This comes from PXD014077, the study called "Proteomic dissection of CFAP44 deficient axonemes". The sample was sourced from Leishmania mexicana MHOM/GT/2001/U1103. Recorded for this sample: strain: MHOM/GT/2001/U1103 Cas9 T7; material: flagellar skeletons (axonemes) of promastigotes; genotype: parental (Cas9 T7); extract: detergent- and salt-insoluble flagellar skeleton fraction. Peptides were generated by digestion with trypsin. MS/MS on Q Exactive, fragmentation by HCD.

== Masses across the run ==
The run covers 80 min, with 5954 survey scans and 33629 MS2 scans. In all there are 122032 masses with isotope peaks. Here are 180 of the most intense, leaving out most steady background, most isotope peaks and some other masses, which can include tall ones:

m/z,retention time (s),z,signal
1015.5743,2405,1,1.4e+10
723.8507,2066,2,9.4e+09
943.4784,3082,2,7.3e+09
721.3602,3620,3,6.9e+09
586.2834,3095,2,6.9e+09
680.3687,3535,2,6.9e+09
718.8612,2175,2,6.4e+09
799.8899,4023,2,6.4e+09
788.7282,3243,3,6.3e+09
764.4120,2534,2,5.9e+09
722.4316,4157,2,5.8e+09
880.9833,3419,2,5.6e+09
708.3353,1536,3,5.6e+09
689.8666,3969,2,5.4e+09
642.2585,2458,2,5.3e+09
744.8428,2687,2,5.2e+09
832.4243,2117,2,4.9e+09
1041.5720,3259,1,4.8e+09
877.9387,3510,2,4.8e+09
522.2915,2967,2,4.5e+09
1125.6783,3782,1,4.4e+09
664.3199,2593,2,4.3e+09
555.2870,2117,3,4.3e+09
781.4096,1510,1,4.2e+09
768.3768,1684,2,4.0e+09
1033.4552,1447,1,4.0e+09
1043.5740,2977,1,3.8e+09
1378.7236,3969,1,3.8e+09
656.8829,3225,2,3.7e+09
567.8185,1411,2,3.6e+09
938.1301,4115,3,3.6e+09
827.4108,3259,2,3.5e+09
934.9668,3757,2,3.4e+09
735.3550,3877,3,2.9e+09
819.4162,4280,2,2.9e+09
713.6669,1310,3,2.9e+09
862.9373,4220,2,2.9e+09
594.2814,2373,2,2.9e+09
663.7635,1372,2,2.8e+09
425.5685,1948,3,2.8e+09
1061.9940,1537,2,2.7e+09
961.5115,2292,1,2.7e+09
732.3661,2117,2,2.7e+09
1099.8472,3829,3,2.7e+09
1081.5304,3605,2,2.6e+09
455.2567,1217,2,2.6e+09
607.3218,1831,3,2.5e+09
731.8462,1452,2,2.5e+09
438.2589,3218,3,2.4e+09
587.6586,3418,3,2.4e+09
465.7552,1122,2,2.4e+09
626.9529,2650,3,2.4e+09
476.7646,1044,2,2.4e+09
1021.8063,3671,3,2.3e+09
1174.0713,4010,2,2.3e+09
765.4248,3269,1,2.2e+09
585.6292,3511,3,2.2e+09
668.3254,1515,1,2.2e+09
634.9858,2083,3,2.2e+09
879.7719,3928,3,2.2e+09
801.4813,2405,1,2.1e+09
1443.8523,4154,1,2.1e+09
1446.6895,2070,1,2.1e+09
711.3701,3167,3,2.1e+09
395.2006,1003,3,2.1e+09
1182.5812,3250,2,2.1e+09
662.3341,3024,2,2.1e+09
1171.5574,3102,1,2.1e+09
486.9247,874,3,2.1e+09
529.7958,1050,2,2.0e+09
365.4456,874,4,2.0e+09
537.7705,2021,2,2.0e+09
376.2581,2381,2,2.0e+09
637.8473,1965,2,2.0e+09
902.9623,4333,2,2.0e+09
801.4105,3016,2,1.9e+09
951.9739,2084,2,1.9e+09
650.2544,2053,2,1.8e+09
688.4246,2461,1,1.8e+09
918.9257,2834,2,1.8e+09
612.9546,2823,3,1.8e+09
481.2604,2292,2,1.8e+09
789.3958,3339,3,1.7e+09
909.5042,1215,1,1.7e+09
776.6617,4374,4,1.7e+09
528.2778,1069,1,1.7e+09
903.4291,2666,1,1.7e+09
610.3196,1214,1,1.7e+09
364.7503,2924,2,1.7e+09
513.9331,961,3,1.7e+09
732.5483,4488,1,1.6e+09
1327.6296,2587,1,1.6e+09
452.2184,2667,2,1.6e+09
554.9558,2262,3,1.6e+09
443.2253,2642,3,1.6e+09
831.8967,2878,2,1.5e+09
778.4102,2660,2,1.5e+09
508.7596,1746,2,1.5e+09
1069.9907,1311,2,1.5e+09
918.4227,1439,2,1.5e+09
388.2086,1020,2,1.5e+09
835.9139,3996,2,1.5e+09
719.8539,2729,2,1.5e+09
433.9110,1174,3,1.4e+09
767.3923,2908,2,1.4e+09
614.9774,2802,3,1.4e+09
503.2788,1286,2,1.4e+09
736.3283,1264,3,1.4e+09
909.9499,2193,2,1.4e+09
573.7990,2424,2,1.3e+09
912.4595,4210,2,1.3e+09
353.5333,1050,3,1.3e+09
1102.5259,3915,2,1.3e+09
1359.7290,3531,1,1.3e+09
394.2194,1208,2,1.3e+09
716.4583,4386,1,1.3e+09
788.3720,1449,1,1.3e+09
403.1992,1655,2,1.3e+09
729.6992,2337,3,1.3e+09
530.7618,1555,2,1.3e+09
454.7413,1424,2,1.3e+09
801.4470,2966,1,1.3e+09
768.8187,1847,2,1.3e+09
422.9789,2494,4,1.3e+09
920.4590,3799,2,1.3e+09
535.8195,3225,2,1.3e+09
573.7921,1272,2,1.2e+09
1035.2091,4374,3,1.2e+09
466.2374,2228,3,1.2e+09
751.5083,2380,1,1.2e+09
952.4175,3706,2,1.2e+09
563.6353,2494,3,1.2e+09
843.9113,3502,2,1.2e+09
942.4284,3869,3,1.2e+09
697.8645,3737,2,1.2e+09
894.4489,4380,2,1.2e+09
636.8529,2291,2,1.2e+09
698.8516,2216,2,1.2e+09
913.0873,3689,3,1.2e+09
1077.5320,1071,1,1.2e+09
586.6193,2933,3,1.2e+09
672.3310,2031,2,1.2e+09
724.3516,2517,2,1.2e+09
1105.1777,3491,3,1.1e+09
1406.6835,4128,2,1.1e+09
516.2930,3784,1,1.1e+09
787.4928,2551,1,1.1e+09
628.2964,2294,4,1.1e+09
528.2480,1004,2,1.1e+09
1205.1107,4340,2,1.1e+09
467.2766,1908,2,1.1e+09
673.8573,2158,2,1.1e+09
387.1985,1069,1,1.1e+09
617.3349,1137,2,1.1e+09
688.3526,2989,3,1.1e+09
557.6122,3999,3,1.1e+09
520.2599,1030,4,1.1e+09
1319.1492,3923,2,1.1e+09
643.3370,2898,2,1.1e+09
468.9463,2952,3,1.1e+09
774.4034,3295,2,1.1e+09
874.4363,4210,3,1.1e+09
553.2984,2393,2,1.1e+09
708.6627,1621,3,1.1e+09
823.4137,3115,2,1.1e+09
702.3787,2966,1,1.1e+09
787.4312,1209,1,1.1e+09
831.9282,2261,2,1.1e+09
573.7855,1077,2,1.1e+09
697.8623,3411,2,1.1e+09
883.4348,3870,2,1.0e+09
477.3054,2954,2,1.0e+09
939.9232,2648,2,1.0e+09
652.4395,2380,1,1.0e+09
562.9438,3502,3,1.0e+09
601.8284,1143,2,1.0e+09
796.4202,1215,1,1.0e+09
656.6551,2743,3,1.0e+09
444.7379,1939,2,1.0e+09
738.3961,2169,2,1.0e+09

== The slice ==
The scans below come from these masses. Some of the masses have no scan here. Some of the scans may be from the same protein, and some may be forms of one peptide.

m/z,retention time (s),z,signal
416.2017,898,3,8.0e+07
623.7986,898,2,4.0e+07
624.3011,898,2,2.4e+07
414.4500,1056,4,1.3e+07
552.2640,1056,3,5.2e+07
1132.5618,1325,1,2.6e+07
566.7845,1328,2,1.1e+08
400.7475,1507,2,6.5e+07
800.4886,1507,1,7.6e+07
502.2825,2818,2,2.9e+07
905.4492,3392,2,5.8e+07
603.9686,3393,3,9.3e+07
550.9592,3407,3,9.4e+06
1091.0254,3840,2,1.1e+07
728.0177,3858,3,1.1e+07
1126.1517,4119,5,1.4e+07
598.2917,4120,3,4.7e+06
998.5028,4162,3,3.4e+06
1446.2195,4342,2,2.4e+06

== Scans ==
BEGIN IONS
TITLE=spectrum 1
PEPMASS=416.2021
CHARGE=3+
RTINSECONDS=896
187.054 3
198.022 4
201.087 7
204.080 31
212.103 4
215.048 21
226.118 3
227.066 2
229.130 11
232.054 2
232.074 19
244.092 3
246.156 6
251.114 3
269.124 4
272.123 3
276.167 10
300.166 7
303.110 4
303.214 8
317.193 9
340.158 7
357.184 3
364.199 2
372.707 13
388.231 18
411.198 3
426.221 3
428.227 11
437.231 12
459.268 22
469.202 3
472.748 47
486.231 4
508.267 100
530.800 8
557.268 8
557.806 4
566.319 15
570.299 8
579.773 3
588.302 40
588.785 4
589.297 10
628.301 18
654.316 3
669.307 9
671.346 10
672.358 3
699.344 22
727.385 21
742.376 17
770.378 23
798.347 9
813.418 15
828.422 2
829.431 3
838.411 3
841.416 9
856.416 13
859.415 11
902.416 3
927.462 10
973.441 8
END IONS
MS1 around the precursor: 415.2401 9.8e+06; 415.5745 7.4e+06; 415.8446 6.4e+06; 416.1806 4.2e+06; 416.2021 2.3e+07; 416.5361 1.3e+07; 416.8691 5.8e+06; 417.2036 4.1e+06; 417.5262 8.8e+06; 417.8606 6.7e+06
Top hit: AC[Carbamidomethyl]AAEREAAAAR [very strong]
From: Uncharacterized protein (LMXM_33_2560, E9B547)
Fragment ions:
| m/z | ion |
|---|---|
| 508.267 | y10^2+ |
| 472.748 | y9^2+ |
| 204.080 | a2 |
| 459.268 | y5 |
| 727.385 | y7-NH3 |
| 232.074 | b2 |
| 388.231 | y4 |
| 372.707 | y7^2+ |
| 437.231 | y8^2+ |
| 229.130 | y2-NH3 |
| 428.227 | y8-H2O^2+ |
| 927.462 | y9-NH3 |
| 317.193 | y3 |
| 570.299 | y6-H2O |
| 201.087 | int(AE) |
| 300.166 | y3-NH3 |
| 246.156 | y2 |
| 486.231 | int(AERE) |
| 303.110 | b3 |
| 272.123 | int(AAE) |
| 579.773 | y11-NH3^2+ |
| 364.199 | y7-NH3^2+ |

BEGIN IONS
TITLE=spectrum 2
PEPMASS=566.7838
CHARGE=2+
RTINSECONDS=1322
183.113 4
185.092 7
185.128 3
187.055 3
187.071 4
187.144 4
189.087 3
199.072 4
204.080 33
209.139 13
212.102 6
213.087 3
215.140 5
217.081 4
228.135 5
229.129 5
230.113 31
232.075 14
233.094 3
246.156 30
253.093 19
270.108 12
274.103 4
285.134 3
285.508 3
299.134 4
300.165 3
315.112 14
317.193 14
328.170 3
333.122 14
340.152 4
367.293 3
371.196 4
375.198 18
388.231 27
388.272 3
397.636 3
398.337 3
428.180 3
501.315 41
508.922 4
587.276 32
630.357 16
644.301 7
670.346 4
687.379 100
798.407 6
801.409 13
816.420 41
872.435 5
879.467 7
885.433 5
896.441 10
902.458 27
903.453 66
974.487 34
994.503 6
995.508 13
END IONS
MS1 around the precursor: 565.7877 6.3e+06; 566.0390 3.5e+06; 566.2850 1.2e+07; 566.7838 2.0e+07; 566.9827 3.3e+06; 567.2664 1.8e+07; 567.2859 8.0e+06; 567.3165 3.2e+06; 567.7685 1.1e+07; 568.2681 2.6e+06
Top hit: SAASEGELAAAR [very strong]
From: Uncharacterized protein (LMXM_33_2560, E9B547)
Fragment ions:
| m/z | ion |
|---|---|
| 687.379 | y7 |
| 903.453 | y9 |
| 501.315 | y5 |
| 816.420 | y8 |
| 974.487 | y10 |
| 230.113 | b3 |
| 246.156 | y2 |
| 388.231 | y4 |
| 630.357 | y6 |
| 317.193 | y3 |
| 798.407 | y8-H2O |
| 212.102 | b3-H2O |
| 229.129 | y2-NH3 |
| 299.134 | b4-H2O |
| 670.346 | y7-NH3 |
| 199.072 | int(SE-H2O) |
| 187.071 | int(EG) |
| 217.081 | int(SE) |
| 274.103 | int(SEG) |
| 300.165 | y3-NH3 |
| 428.180 | b5-H2O |
| 185.128 | int(LA) |
| 189.087 | int(SE-CO) |

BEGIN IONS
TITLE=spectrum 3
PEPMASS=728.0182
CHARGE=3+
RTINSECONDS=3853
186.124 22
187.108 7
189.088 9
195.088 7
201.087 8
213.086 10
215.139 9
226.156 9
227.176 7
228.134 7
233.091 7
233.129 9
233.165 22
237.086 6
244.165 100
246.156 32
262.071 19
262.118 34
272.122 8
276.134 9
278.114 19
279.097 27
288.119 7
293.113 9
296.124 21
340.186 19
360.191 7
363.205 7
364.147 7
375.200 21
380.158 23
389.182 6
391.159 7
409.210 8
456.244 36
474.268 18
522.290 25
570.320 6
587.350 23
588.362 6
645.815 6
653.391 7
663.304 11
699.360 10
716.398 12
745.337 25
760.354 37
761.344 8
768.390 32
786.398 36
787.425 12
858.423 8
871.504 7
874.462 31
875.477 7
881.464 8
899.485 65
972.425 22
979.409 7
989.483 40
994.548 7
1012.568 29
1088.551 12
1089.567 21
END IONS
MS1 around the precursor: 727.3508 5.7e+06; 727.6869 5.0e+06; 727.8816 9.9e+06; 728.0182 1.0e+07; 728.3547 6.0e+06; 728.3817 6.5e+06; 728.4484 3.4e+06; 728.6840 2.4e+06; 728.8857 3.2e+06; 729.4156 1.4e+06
Top hit: SEYEAQAAELVDSAELVEAR with an M+2 precursor [very strong]
From: Uncharacterized protein (LMXM_33_2560, E9B547)
Fragment ions:
| m/z | ion |
|---|---|
| 989.483 | y9 |
| 246.156 | y2 |
| 874.462 | y8 |
| 587.350 | y5 |
| 375.200 | y3 |
| 474.268 | y4 |
| 716.398 | y6 |
| 787.425 | y7 |
| 1088.551 | y10 |
| 699.360 | y6-NH3 |
| 189.088 | a2 |
| 272.122 | int(AAE) |
| 288.119 | int(SAE) |
| 979.409 | b9 |
| 364.147 | int(YEA) |
| 570.320 | y5-NH3 |

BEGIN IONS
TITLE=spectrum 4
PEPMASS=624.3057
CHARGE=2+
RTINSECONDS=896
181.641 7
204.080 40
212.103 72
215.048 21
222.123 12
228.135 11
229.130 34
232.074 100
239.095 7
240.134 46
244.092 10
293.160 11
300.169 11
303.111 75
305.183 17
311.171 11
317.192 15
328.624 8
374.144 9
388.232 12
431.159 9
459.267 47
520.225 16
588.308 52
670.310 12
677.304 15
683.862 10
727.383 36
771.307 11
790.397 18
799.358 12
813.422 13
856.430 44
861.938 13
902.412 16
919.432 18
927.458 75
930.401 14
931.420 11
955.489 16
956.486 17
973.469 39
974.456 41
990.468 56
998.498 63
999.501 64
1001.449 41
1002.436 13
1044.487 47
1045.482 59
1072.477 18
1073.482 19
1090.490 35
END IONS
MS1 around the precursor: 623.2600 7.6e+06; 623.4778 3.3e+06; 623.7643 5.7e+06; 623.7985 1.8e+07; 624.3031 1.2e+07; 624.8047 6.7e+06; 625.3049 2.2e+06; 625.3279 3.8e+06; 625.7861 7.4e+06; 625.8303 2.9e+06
Top hit: AC[Carbamidomethyl]AAEREAAAAR with an M+1 precursor [very strong]
From: Uncharacterized protein (LMXM_33_2560, E9B547)
Fragment ions:
| m/z | ion |
|---|---|
| 232.074 | b2 |
| 927.458 | y9-NH3 |
| 303.111 | b3 |
| 999.501 | y10-NH3 isotope |
| 998.498 | y10-NH3 |
| 1045.482 | a11 isotope |
| 588.308 | y6 |
| 459.267 | y5 |
| 1044.487 | a11 |
| 856.430 | y8-NH3 |
| 1001.449 | b10 |
| 204.080 | a2 |
| 727.383 | y7-NH3 |
| 229.130 | y2-NH3 |
| 1073.482 | b11 isotope |
| 1072.477 | b11 |
| 902.412 | a9 |
| 317.192 | y3 |
| 930.401 | b9 |
| 388.232 | y4 |
| 771.307 | b7-NH3 |
| 300.169 | y3-NH3 |
| 374.144 | b4 |

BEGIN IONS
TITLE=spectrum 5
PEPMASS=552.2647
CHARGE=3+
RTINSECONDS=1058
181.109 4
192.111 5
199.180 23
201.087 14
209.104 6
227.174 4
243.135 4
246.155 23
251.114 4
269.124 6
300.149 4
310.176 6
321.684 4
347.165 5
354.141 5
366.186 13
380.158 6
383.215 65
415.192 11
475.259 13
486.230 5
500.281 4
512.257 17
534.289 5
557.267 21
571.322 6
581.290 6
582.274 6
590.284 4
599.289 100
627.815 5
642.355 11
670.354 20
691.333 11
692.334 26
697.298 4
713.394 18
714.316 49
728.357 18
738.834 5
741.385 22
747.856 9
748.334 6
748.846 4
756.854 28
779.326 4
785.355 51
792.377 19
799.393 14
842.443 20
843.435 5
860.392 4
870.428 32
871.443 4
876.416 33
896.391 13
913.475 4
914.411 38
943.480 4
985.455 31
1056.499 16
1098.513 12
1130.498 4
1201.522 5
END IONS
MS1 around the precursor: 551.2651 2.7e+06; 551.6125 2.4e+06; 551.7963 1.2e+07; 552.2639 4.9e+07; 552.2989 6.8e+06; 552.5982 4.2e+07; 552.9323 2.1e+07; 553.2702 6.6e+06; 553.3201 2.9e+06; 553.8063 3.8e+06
Top hit: AAEERLAEADSEHAR [very strong]
From: Uncharacterized protein (LMXM_33_2560, E9B547)
Fragment ions:
| m/z | ion |
|---|---|
| 599.289 | y5 |
| 383.215 | y3 |
| 785.355 | y7 |
| 714.316 | y6 |
| 914.411 | y8 |
| 870.428 | b8 |
| 756.854 | y13^2+ |
| 692.334 | y12^2+ |
| 246.155 | y2 |
| 741.385 | b7 |
| 557.267 | b5 |
| 670.354 | b6 |
| 792.377 | y14^2+ |
| 713.394 | a7 |
| 512.257 | y4 |
| 1056.499 | b10 |
| 201.087 | int(AE) |
| 366.186 | y3-NH3 |
| 896.391 | y8-H2O |
| 1098.513 | y10 |
| 415.192 | int(EER) |
| 642.355 | a6 |
| 747.856 | y13-H2O^2+ |
| 581.290 | y5-H2O |
| 582.274 | y5-NH3 |
| 748.334 | y13-NH3^2+ |
| 209.104 | int(HA) |
| 627.815 | y11^2+ |
| 192.111 | y3^2+ |
| 486.230 | int(AEER) |
| 354.141 | int(SEH) |
| 697.298 | y6-NH3 |
| 181.109 | int(HA-CO) |
| 300.149 | y5^2+ |

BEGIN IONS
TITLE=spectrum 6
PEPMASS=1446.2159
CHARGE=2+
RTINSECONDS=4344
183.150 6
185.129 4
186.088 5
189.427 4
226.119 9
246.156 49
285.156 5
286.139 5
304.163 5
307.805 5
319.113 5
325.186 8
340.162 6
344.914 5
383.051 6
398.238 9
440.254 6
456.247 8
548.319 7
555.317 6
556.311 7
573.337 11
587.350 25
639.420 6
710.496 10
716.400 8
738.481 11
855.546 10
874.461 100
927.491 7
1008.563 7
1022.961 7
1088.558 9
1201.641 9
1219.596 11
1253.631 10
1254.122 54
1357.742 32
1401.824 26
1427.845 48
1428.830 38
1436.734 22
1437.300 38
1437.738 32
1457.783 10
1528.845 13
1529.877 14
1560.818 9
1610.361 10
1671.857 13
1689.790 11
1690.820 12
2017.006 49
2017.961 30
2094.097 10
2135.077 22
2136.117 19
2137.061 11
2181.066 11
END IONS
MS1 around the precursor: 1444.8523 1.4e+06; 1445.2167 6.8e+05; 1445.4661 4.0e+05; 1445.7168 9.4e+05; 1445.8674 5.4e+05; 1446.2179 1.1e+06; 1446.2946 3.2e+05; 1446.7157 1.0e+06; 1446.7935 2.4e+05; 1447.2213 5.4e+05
Top hit: GIVDAVRSEYEAQAAELVDSAELVEAR with an M+1 precursor [weak]; else GIVDAVRSEYEAQ[Deamidated]AAELVDSAELVEAR [very weak]
The extra dalton could be deamidation or an isotope peak.
From: Uncharacterized protein (LMXM_33_2560, E9B547)
Fragment ions for the first candidate:
| m/z | ion |
|---|---|
| 874.461 | y8 |
| 2017.006 | b19 |
| 246.156 | y2 |
| 587.350 | y5 |
| 1436.734 | precursor-H2O^2+ |
| 1671.857 | y16 |
| 1219.596 | b11 |
| 1689.790 | b16 |
| 1253.631 | y23^2+ |
| 1088.558 | y10 |
| 1201.641 | y11 |
| 456.247 | b5 |
| 716.400 | y6 |
| 927.491 | b9 |
| 555.317 | b6 |
| 286.139 | int(VDA) |

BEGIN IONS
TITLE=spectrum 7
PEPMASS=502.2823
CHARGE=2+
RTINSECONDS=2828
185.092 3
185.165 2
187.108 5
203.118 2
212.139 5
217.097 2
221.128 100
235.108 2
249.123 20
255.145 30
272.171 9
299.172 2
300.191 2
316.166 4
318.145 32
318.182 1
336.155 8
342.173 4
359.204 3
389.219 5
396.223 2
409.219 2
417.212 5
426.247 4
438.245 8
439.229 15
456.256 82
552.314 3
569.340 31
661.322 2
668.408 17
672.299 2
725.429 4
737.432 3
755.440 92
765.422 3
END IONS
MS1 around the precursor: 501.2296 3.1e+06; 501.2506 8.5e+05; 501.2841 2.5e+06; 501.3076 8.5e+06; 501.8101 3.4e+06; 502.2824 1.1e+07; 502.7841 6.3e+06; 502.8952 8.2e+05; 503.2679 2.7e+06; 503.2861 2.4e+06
Top hit: not identified

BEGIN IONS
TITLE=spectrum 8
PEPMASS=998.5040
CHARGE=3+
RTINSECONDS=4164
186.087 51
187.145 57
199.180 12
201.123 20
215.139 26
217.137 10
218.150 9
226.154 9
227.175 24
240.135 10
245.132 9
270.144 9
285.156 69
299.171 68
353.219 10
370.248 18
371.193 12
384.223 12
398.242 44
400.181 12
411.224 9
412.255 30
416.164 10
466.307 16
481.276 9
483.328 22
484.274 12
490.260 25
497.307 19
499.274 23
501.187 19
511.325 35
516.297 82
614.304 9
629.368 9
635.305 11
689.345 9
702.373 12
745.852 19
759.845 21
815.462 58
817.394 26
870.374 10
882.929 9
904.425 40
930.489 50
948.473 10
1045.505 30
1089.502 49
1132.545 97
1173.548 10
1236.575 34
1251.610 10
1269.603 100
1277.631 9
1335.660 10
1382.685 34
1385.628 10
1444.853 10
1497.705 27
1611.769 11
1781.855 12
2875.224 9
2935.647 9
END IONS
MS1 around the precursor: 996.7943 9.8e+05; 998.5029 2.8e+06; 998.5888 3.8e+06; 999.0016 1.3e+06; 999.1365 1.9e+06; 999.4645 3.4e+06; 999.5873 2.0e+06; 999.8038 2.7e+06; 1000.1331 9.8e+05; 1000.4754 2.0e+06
Top hit: no reliable match

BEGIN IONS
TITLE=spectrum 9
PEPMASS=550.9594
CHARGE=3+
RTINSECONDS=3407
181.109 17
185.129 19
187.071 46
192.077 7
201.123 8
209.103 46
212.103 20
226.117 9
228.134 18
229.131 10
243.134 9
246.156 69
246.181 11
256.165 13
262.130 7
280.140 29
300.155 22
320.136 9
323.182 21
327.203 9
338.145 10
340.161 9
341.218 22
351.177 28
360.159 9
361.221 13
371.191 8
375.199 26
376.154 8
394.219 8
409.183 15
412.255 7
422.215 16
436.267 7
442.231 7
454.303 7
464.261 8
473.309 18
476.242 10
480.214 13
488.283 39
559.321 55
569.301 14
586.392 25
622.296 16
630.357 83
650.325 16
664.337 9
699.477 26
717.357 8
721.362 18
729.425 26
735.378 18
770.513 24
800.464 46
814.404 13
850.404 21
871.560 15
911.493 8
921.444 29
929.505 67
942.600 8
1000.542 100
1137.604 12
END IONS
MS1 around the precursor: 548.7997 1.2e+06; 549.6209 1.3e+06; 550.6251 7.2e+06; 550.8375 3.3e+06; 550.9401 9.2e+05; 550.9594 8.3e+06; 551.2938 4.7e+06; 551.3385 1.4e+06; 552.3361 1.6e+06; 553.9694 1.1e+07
Top hit: DALAAAHAEAVAALEAR with an M+1 precursor [very strong]
From: Uncharacterized protein (LMXM_33_2560, E9B547)
Fragment ions:
| m/z | ion |
|---|---|
| 1000.542 | y10 |
| 630.357 | y6 |
| 246.156 | y2 |
| 929.505 | y9 |
| 559.321 | y5 |
| 187.071 | b2 |
| 800.464 | y8 |
| 209.103 | int(AH) |
| 488.283 | y4 |
| 280.140 | int(AAH) |
| 921.444 | b10 |
| 351.177 | int(AAAH) |
| 375.199 | y3 |
| 729.425 | y7 |
| 300.155 | b3 |
| 850.404 | b9 |
| 185.129 | int(AL) |
| 721.362 | b8 |
| 181.109 | int(AH-CO) |
| 650.325 | b7 |
| 409.183 | int(AHAE) |
| 569.301 | y11^2+ |
| 256.165 | int(ALA) |
| 1137.604 | y11 |
| 229.131 | y2-NH3 |
| 338.145 | int(HAE) |
| 320.136 | int(HAE-H2O) |
| 243.134 | int(LE) |
| 327.203 | int(ALAA) |
| 371.191 | b4 |
| 911.493 | y9-H2O |
| 442.231 | b5 |

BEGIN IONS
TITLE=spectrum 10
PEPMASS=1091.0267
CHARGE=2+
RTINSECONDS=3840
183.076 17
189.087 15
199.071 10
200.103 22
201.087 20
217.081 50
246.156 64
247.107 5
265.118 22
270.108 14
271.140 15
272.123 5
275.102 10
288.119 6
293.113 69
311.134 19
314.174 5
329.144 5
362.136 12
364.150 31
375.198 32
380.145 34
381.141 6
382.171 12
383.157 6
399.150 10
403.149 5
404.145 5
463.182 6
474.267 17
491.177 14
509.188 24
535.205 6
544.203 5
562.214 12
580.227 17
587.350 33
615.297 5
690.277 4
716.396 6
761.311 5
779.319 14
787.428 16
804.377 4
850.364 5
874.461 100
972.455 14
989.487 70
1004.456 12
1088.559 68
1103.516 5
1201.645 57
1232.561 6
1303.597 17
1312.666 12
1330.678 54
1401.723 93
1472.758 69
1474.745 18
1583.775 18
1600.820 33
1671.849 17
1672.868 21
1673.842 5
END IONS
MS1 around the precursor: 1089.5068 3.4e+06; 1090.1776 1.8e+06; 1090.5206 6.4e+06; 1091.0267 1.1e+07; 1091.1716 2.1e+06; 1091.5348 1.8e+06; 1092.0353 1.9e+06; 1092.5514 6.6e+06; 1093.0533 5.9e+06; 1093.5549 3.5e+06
Top hit: SEYEAQAAELVDSAELVEAR with an M+1 precursor [very strong]
From: Uncharacterized protein (LMXM_33_2560, E9B547)
Fragment ions:
| m/z | ion |
|---|---|
| 874.461 | y8 |
| 1401.723 | y13 |
| 989.487 | y9 |
| 293.113 | int(EY) |
| 1472.758 | y14 |
| 1088.559 | y10 |
| 246.156 | y2 |
| 1201.645 | y11 |
| 1330.678 | y12 |
| 217.081 | b2 |
| 380.145 | b3 |
| 1600.820 | y15 |
| 587.350 | y5 |
| 375.198 | y3 |
| 364.150 | int(YEA) |
| 509.188 | b4 |
| 200.103 | int(AQ) |
| 265.118 | int(EY-CO) |
| 201.087 | int(EA) |
| 311.134 | int(EAQ-H2O) |
| 1583.775 | y15-NH3 |
| 474.267 | y4 |
| 183.076 | int(EA-H2O) |
| 580.227 | b5 |
| 1671.849 | y16 |
| 787.428 | y7 |
| 189.087 | a2 |
| 271.140 | int(AQA) |
| 270.108 | int(SAE-H2O) |
| 779.319 | b7 |
| 491.177 | b4-H2O |
| 972.455 | y9-NH3 |
| 362.136 | b3-H2O |
| 562.214 | b5-H2O |
| 1312.666 | y12-H2O |
| 199.071 | b2-H2O |
| 275.102 | int(EY-H2O) |
| 288.119 | int(SAE) |
| 716.396 | y6 |
| 850.364 | b8 |
| 329.144 | int(EAQ) |
| 272.123 | int(AAE) |
| 761.311 | b7-H2O |
| 403.149 | int(DSAE) |
| 690.277 | b6-H2O |

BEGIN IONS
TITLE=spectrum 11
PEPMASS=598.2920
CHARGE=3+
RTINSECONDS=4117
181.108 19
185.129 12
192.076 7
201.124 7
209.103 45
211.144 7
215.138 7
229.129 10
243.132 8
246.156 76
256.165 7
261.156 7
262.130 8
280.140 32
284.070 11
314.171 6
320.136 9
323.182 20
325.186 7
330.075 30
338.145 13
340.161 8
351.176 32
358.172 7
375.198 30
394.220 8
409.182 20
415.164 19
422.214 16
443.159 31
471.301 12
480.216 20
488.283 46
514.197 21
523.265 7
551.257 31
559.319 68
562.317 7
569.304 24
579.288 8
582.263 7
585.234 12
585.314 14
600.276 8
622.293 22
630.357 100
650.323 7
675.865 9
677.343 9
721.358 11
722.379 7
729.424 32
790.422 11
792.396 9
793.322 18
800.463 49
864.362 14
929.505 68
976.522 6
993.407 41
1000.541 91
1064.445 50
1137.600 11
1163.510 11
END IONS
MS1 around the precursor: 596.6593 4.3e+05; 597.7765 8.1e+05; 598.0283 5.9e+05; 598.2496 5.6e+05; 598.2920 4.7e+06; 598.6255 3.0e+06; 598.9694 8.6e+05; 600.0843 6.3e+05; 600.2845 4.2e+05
Top hit: C[Pyro-carbamidomethyl]DALAAAHAEAVAALEAR [moderate]
From: Uncharacterized protein (LMXM_33_2560, E9B547), if the peptide is right
Fragment ions:
| m/z | ion |
|---|---|
| 630.357 | y6 |
| 1000.541 | y10 |
| 246.156 | y2 |
| 929.505 | y9 |
| 559.319 | y5 |
| 1064.445 | b11 |
| 800.463 | y8 |
| 488.283 | y4 |
| 209.103 | int(AH) |
| 993.407 | b10 |
| 729.424 | y7 |
| 351.176 | int(AAAH) |
| 280.140 | int(AAH) |
| 443.159 | b4 |
| 375.198 | y3 |
| 330.075 | b3 |
| 569.304 | y11^2+ |
| 514.197 | b5 |
| 409.182 | int(AHAE) |
| 415.164 | a4 |
| 181.108 | int(AH-CO) |
| 793.322 | b8 |
| 864.362 | b9 |
| 338.145 | int(HAE) |
| 585.234 | b6 |
| 185.129 | int(AL) |
| 1137.600 | y11 |
| 1163.510 | b12 |
| 229.129 | y2-NH3 |
| 320.136 | int(HAE-H2O) |
| 675.865 | y14^2+ |
| 243.132 | int(LE) |
| 256.165 | int(ALA) |
| 215.138 | int(LE-CO) |
| 582.263 | b12^2+ |
| 358.172 | y3-NH3 |
| 314.171 | int(ALE) |

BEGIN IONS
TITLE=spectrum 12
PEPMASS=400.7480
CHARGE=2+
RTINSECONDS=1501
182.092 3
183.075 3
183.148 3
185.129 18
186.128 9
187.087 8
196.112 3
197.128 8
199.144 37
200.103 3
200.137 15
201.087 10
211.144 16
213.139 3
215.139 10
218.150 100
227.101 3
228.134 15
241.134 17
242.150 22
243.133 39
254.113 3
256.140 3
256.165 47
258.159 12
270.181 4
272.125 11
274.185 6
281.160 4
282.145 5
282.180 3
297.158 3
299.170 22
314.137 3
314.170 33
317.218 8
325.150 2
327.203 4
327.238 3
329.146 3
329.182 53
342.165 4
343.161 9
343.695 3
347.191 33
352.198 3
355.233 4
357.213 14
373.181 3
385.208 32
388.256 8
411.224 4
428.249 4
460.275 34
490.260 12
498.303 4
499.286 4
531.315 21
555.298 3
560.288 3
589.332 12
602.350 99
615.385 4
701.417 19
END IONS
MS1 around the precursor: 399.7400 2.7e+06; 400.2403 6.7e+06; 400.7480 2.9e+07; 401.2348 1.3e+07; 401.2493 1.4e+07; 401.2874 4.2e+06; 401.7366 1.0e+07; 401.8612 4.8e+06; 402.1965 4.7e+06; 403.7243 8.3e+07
Top hit: VVAALEAK [very strong]
From: Uncharacterized protein (LMXM_33_2560, E9B547)
Fragment ions:
| m/z | ion |
|---|---|
| 218.150 | y2 |
| 602.350 | y6 |
| 329.182 | y3-H2O |
| 256.165 | int(AAL) |
| 243.133 | int(LE) |
| 199.144 | b2 |
| 460.275 | y4 |
| 347.191 | y3 |
| 314.170 | int(ALE) |
| 385.208 | int(AALE) |
| 242.150 | int(VAA) |
| 531.315 | y5 |
| 701.417 | y7 |
| 185.129 | int(AL) |
| 200.137 | y2-H2O |
| 201.087 | int(EA) |
| 215.139 | int(LE-CO) |
| 355.233 | int(VAAL) |
| 270.181 | b3 |
| 183.075 | int(EA-H2O) |

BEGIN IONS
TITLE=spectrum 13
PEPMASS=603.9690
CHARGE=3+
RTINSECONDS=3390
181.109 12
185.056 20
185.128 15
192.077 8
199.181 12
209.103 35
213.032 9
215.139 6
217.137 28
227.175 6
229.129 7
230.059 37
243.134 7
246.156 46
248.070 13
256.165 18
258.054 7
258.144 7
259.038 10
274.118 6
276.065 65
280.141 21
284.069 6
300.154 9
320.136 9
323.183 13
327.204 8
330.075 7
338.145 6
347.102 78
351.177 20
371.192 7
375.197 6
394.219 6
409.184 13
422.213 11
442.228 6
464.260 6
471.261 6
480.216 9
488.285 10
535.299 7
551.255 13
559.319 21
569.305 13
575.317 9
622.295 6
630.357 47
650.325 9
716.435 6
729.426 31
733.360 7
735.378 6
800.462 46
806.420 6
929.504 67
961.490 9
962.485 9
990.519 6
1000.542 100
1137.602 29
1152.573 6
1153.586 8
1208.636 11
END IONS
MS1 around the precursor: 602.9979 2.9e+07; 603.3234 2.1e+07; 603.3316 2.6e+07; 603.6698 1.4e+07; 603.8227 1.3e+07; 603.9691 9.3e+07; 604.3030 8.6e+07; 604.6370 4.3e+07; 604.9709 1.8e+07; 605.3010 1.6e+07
Top hit: C[Carbamidomethyl]DALAAAHAEAVAALEAR [very strong]
From: Uncharacterized protein (LMXM_33_2560, E9B547)
Fragment ions:
| m/z | ion |
|---|---|
| 1000.542 | y10 |
| 347.102 | b3 |
| 929.504 | y9 |
| 276.065 | b2 |
| 630.357 | y6 |
| 800.462 | y8 |
| 246.156 | y2 |
| 209.103 | int(AH) |
| 729.426 | y7 |
| 1137.602 | y11 |
| 280.141 | int(AAH) |
| 559.319 | y5 |
| 351.177 | int(AAAH) |
| 256.165 | int(ALA) |
| 185.128 | int(AL) |
| 569.305 | y11^2+ |
| 248.070 | a2 |
| 409.184 | int(AHAE) |
| 181.109 | int(AH-CO) |
| 1208.636 | y12 |
| 488.285 | y4 |
| 320.136 | int(HAE-H2O) |
| 300.154 | int(DAL) |
| 327.204 | int(ALAA) |
| 371.192 | int(DALA) |
| 243.134 | int(LE) |
| 258.054 | b2-H2O |
| 229.129 | y2-NH3 |
| 338.145 | int(HAE) |
| 375.197 | y3 |
| 215.139 | int(LE-CO) |
| 471.261 | y4-NH3 |

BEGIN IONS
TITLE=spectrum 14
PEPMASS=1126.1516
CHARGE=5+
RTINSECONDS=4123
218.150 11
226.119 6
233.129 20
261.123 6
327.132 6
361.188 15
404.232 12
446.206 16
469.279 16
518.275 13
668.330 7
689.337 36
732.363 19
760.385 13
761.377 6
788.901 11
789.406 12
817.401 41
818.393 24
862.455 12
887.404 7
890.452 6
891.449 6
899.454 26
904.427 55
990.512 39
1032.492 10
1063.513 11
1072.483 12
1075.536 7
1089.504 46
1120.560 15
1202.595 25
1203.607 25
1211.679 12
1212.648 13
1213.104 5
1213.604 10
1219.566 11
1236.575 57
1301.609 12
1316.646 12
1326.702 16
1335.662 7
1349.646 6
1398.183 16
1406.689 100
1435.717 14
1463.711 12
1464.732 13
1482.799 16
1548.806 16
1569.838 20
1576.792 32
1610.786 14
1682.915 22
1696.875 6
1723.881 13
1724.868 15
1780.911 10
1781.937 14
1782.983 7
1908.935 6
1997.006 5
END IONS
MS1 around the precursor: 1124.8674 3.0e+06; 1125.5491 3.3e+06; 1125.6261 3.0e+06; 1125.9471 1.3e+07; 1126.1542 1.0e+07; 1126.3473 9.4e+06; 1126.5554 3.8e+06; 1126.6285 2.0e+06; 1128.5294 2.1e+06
Top hit: no peptide assigned

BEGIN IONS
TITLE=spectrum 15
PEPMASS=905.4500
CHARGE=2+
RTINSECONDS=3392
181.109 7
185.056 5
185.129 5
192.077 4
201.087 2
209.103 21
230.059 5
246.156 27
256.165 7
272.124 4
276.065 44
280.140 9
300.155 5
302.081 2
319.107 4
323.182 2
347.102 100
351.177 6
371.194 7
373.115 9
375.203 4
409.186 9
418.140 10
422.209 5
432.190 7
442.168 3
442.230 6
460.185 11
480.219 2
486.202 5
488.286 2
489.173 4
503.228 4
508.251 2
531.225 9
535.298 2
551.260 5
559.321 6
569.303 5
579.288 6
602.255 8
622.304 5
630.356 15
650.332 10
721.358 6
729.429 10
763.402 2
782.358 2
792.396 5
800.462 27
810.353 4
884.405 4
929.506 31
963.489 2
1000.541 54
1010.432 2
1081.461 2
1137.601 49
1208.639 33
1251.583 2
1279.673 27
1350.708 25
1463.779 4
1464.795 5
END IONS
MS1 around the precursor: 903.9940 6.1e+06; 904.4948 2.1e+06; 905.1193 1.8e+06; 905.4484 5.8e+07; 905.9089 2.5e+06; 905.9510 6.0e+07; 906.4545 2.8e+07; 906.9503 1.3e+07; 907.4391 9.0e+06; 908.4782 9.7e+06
The same neutral mass as scan 13, in a different charge state and at about the same time. Recurring here: that scan's y6, y7, y8, y9, y10, y11, y11^2+ and y12.
Top hit: C[Carbamidomethyl]DALAAAHAEAVAALEAR [very strong]
From: Uncharacterized protein (LMXM_33_2560, E9B547)
Fragment ions:
| m/z | ion |
|---|---|
| 347.102 | b3 |
| 1000.541 | y10 |
| 1137.601 | y11 |
| 276.065 | b2 |
| 1208.639 | y12 |
| 929.506 | y9 |
| 800.462 | y8 |
| 246.156 | y2 |
| 1279.673 | y13 |
| 1350.708 | y14 |
| 209.103 | int(AH) |
| 630.356 | y6 |
| 460.185 | b4 |
| 729.429 | y7 |
| 280.140 | int(AAH) |
| 531.225 | b5 |
| 409.186 | int(AHAE) |
| 602.255 | b6 |
| 181.109 | int(AH-CO) |
| 371.194 | int(DALA) |
| 256.165 | int(ALA) |
| 432.190 | b9-H2O^2+ |
| 351.177 | int(AAAH) |
| 559.321 | y5 |
| 300.155 | int(DAL) |
| 185.129 | int(AL) |
| 569.303 | y11^2+ |
| 810.353 | b8 |
| 1463.779 | y15 |
| 503.228 | a5 |
| 272.124 | int(AEA) |
| 319.107 | a3 |
| 375.203 | y3 |
| 442.168 | b4-H2O |
| 1081.461 | b11 |
| 201.087 | int(AE) |
| 782.358 | a8 |
| 1251.583 | b13 |
| 1010.432 | b10 |
| 488.286 | y4 |

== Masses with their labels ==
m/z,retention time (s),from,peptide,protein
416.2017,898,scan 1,AC[Carbamidomethyl]AAEREAAAAR,Uncharacterized protein (E9B547)
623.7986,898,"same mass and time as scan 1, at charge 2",AC[Carbamidomethyl]AAEREAAAAR,Uncharacterized protein (E9B547)
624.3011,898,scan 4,AC[Carbamidomethyl]AAEREAAAAR with an M+1 precursor,Uncharacterized protein (E9B547)
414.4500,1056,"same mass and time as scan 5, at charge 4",AAEERLAEADSEHAR,Uncharacterized protein (E9B547)
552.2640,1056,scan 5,AAEERLAEADSEHAR,Uncharacterized protein (E9B547)
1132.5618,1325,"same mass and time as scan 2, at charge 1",SAASEGELAAAR,Uncharacterized protein (E9B547)
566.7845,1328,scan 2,SAASEGELAAAR,Uncharacterized protein (E9B547)
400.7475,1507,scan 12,VVAALEAK,Uncharacterized protein (E9B547)
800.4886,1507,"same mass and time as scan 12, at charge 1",VVAALEAK,Uncharacterized protein (E9B547)
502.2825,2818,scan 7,unknown,-
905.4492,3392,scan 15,C[Carbamidomethyl]DALAAAHAEAVAALEAR,Uncharacterized protein (E9B547)
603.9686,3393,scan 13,C[Carbamidomethyl]DALAAAHAEAVAALEAR,Uncharacterized protein (E9B547)
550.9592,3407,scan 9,DALAAAHAEAVAALEAR with an M+1 precursor,Uncharacterized protein (E9B547)
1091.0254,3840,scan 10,SEYEAQAAELVDSAELVEAR with an M+1 precursor,Uncharacterized protein (E9B547)
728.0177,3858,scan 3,SEYEAQAAELVDSAELVEAR with an M+2 precursor,Uncharacterized protein (E9B547)
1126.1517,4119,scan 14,unknown,-
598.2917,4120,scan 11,C[Pyro-carbamidomethyl]DALAAAHAEAVAALEAR (uncertain),"Uncharacterized protein (E9B547), if the peptide is right"
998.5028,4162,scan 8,unknown,-
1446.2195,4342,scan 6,GIVDAVRSEYEAQAAELVDSAELVEAR with an M+1 precursor (uncertain),Uncharacterized protein (E9B547)

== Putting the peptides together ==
- Scans 1, 2, 3, 4, 5, 6, 9, 10, 12, 13 and 15: 8 peptides of Uncharacterized protein (LMXM_33_2560, E9B547). These scans cover residues 525-551, 561-590 and 595-629 of its 1556 residues. Scan 11 may belong here too.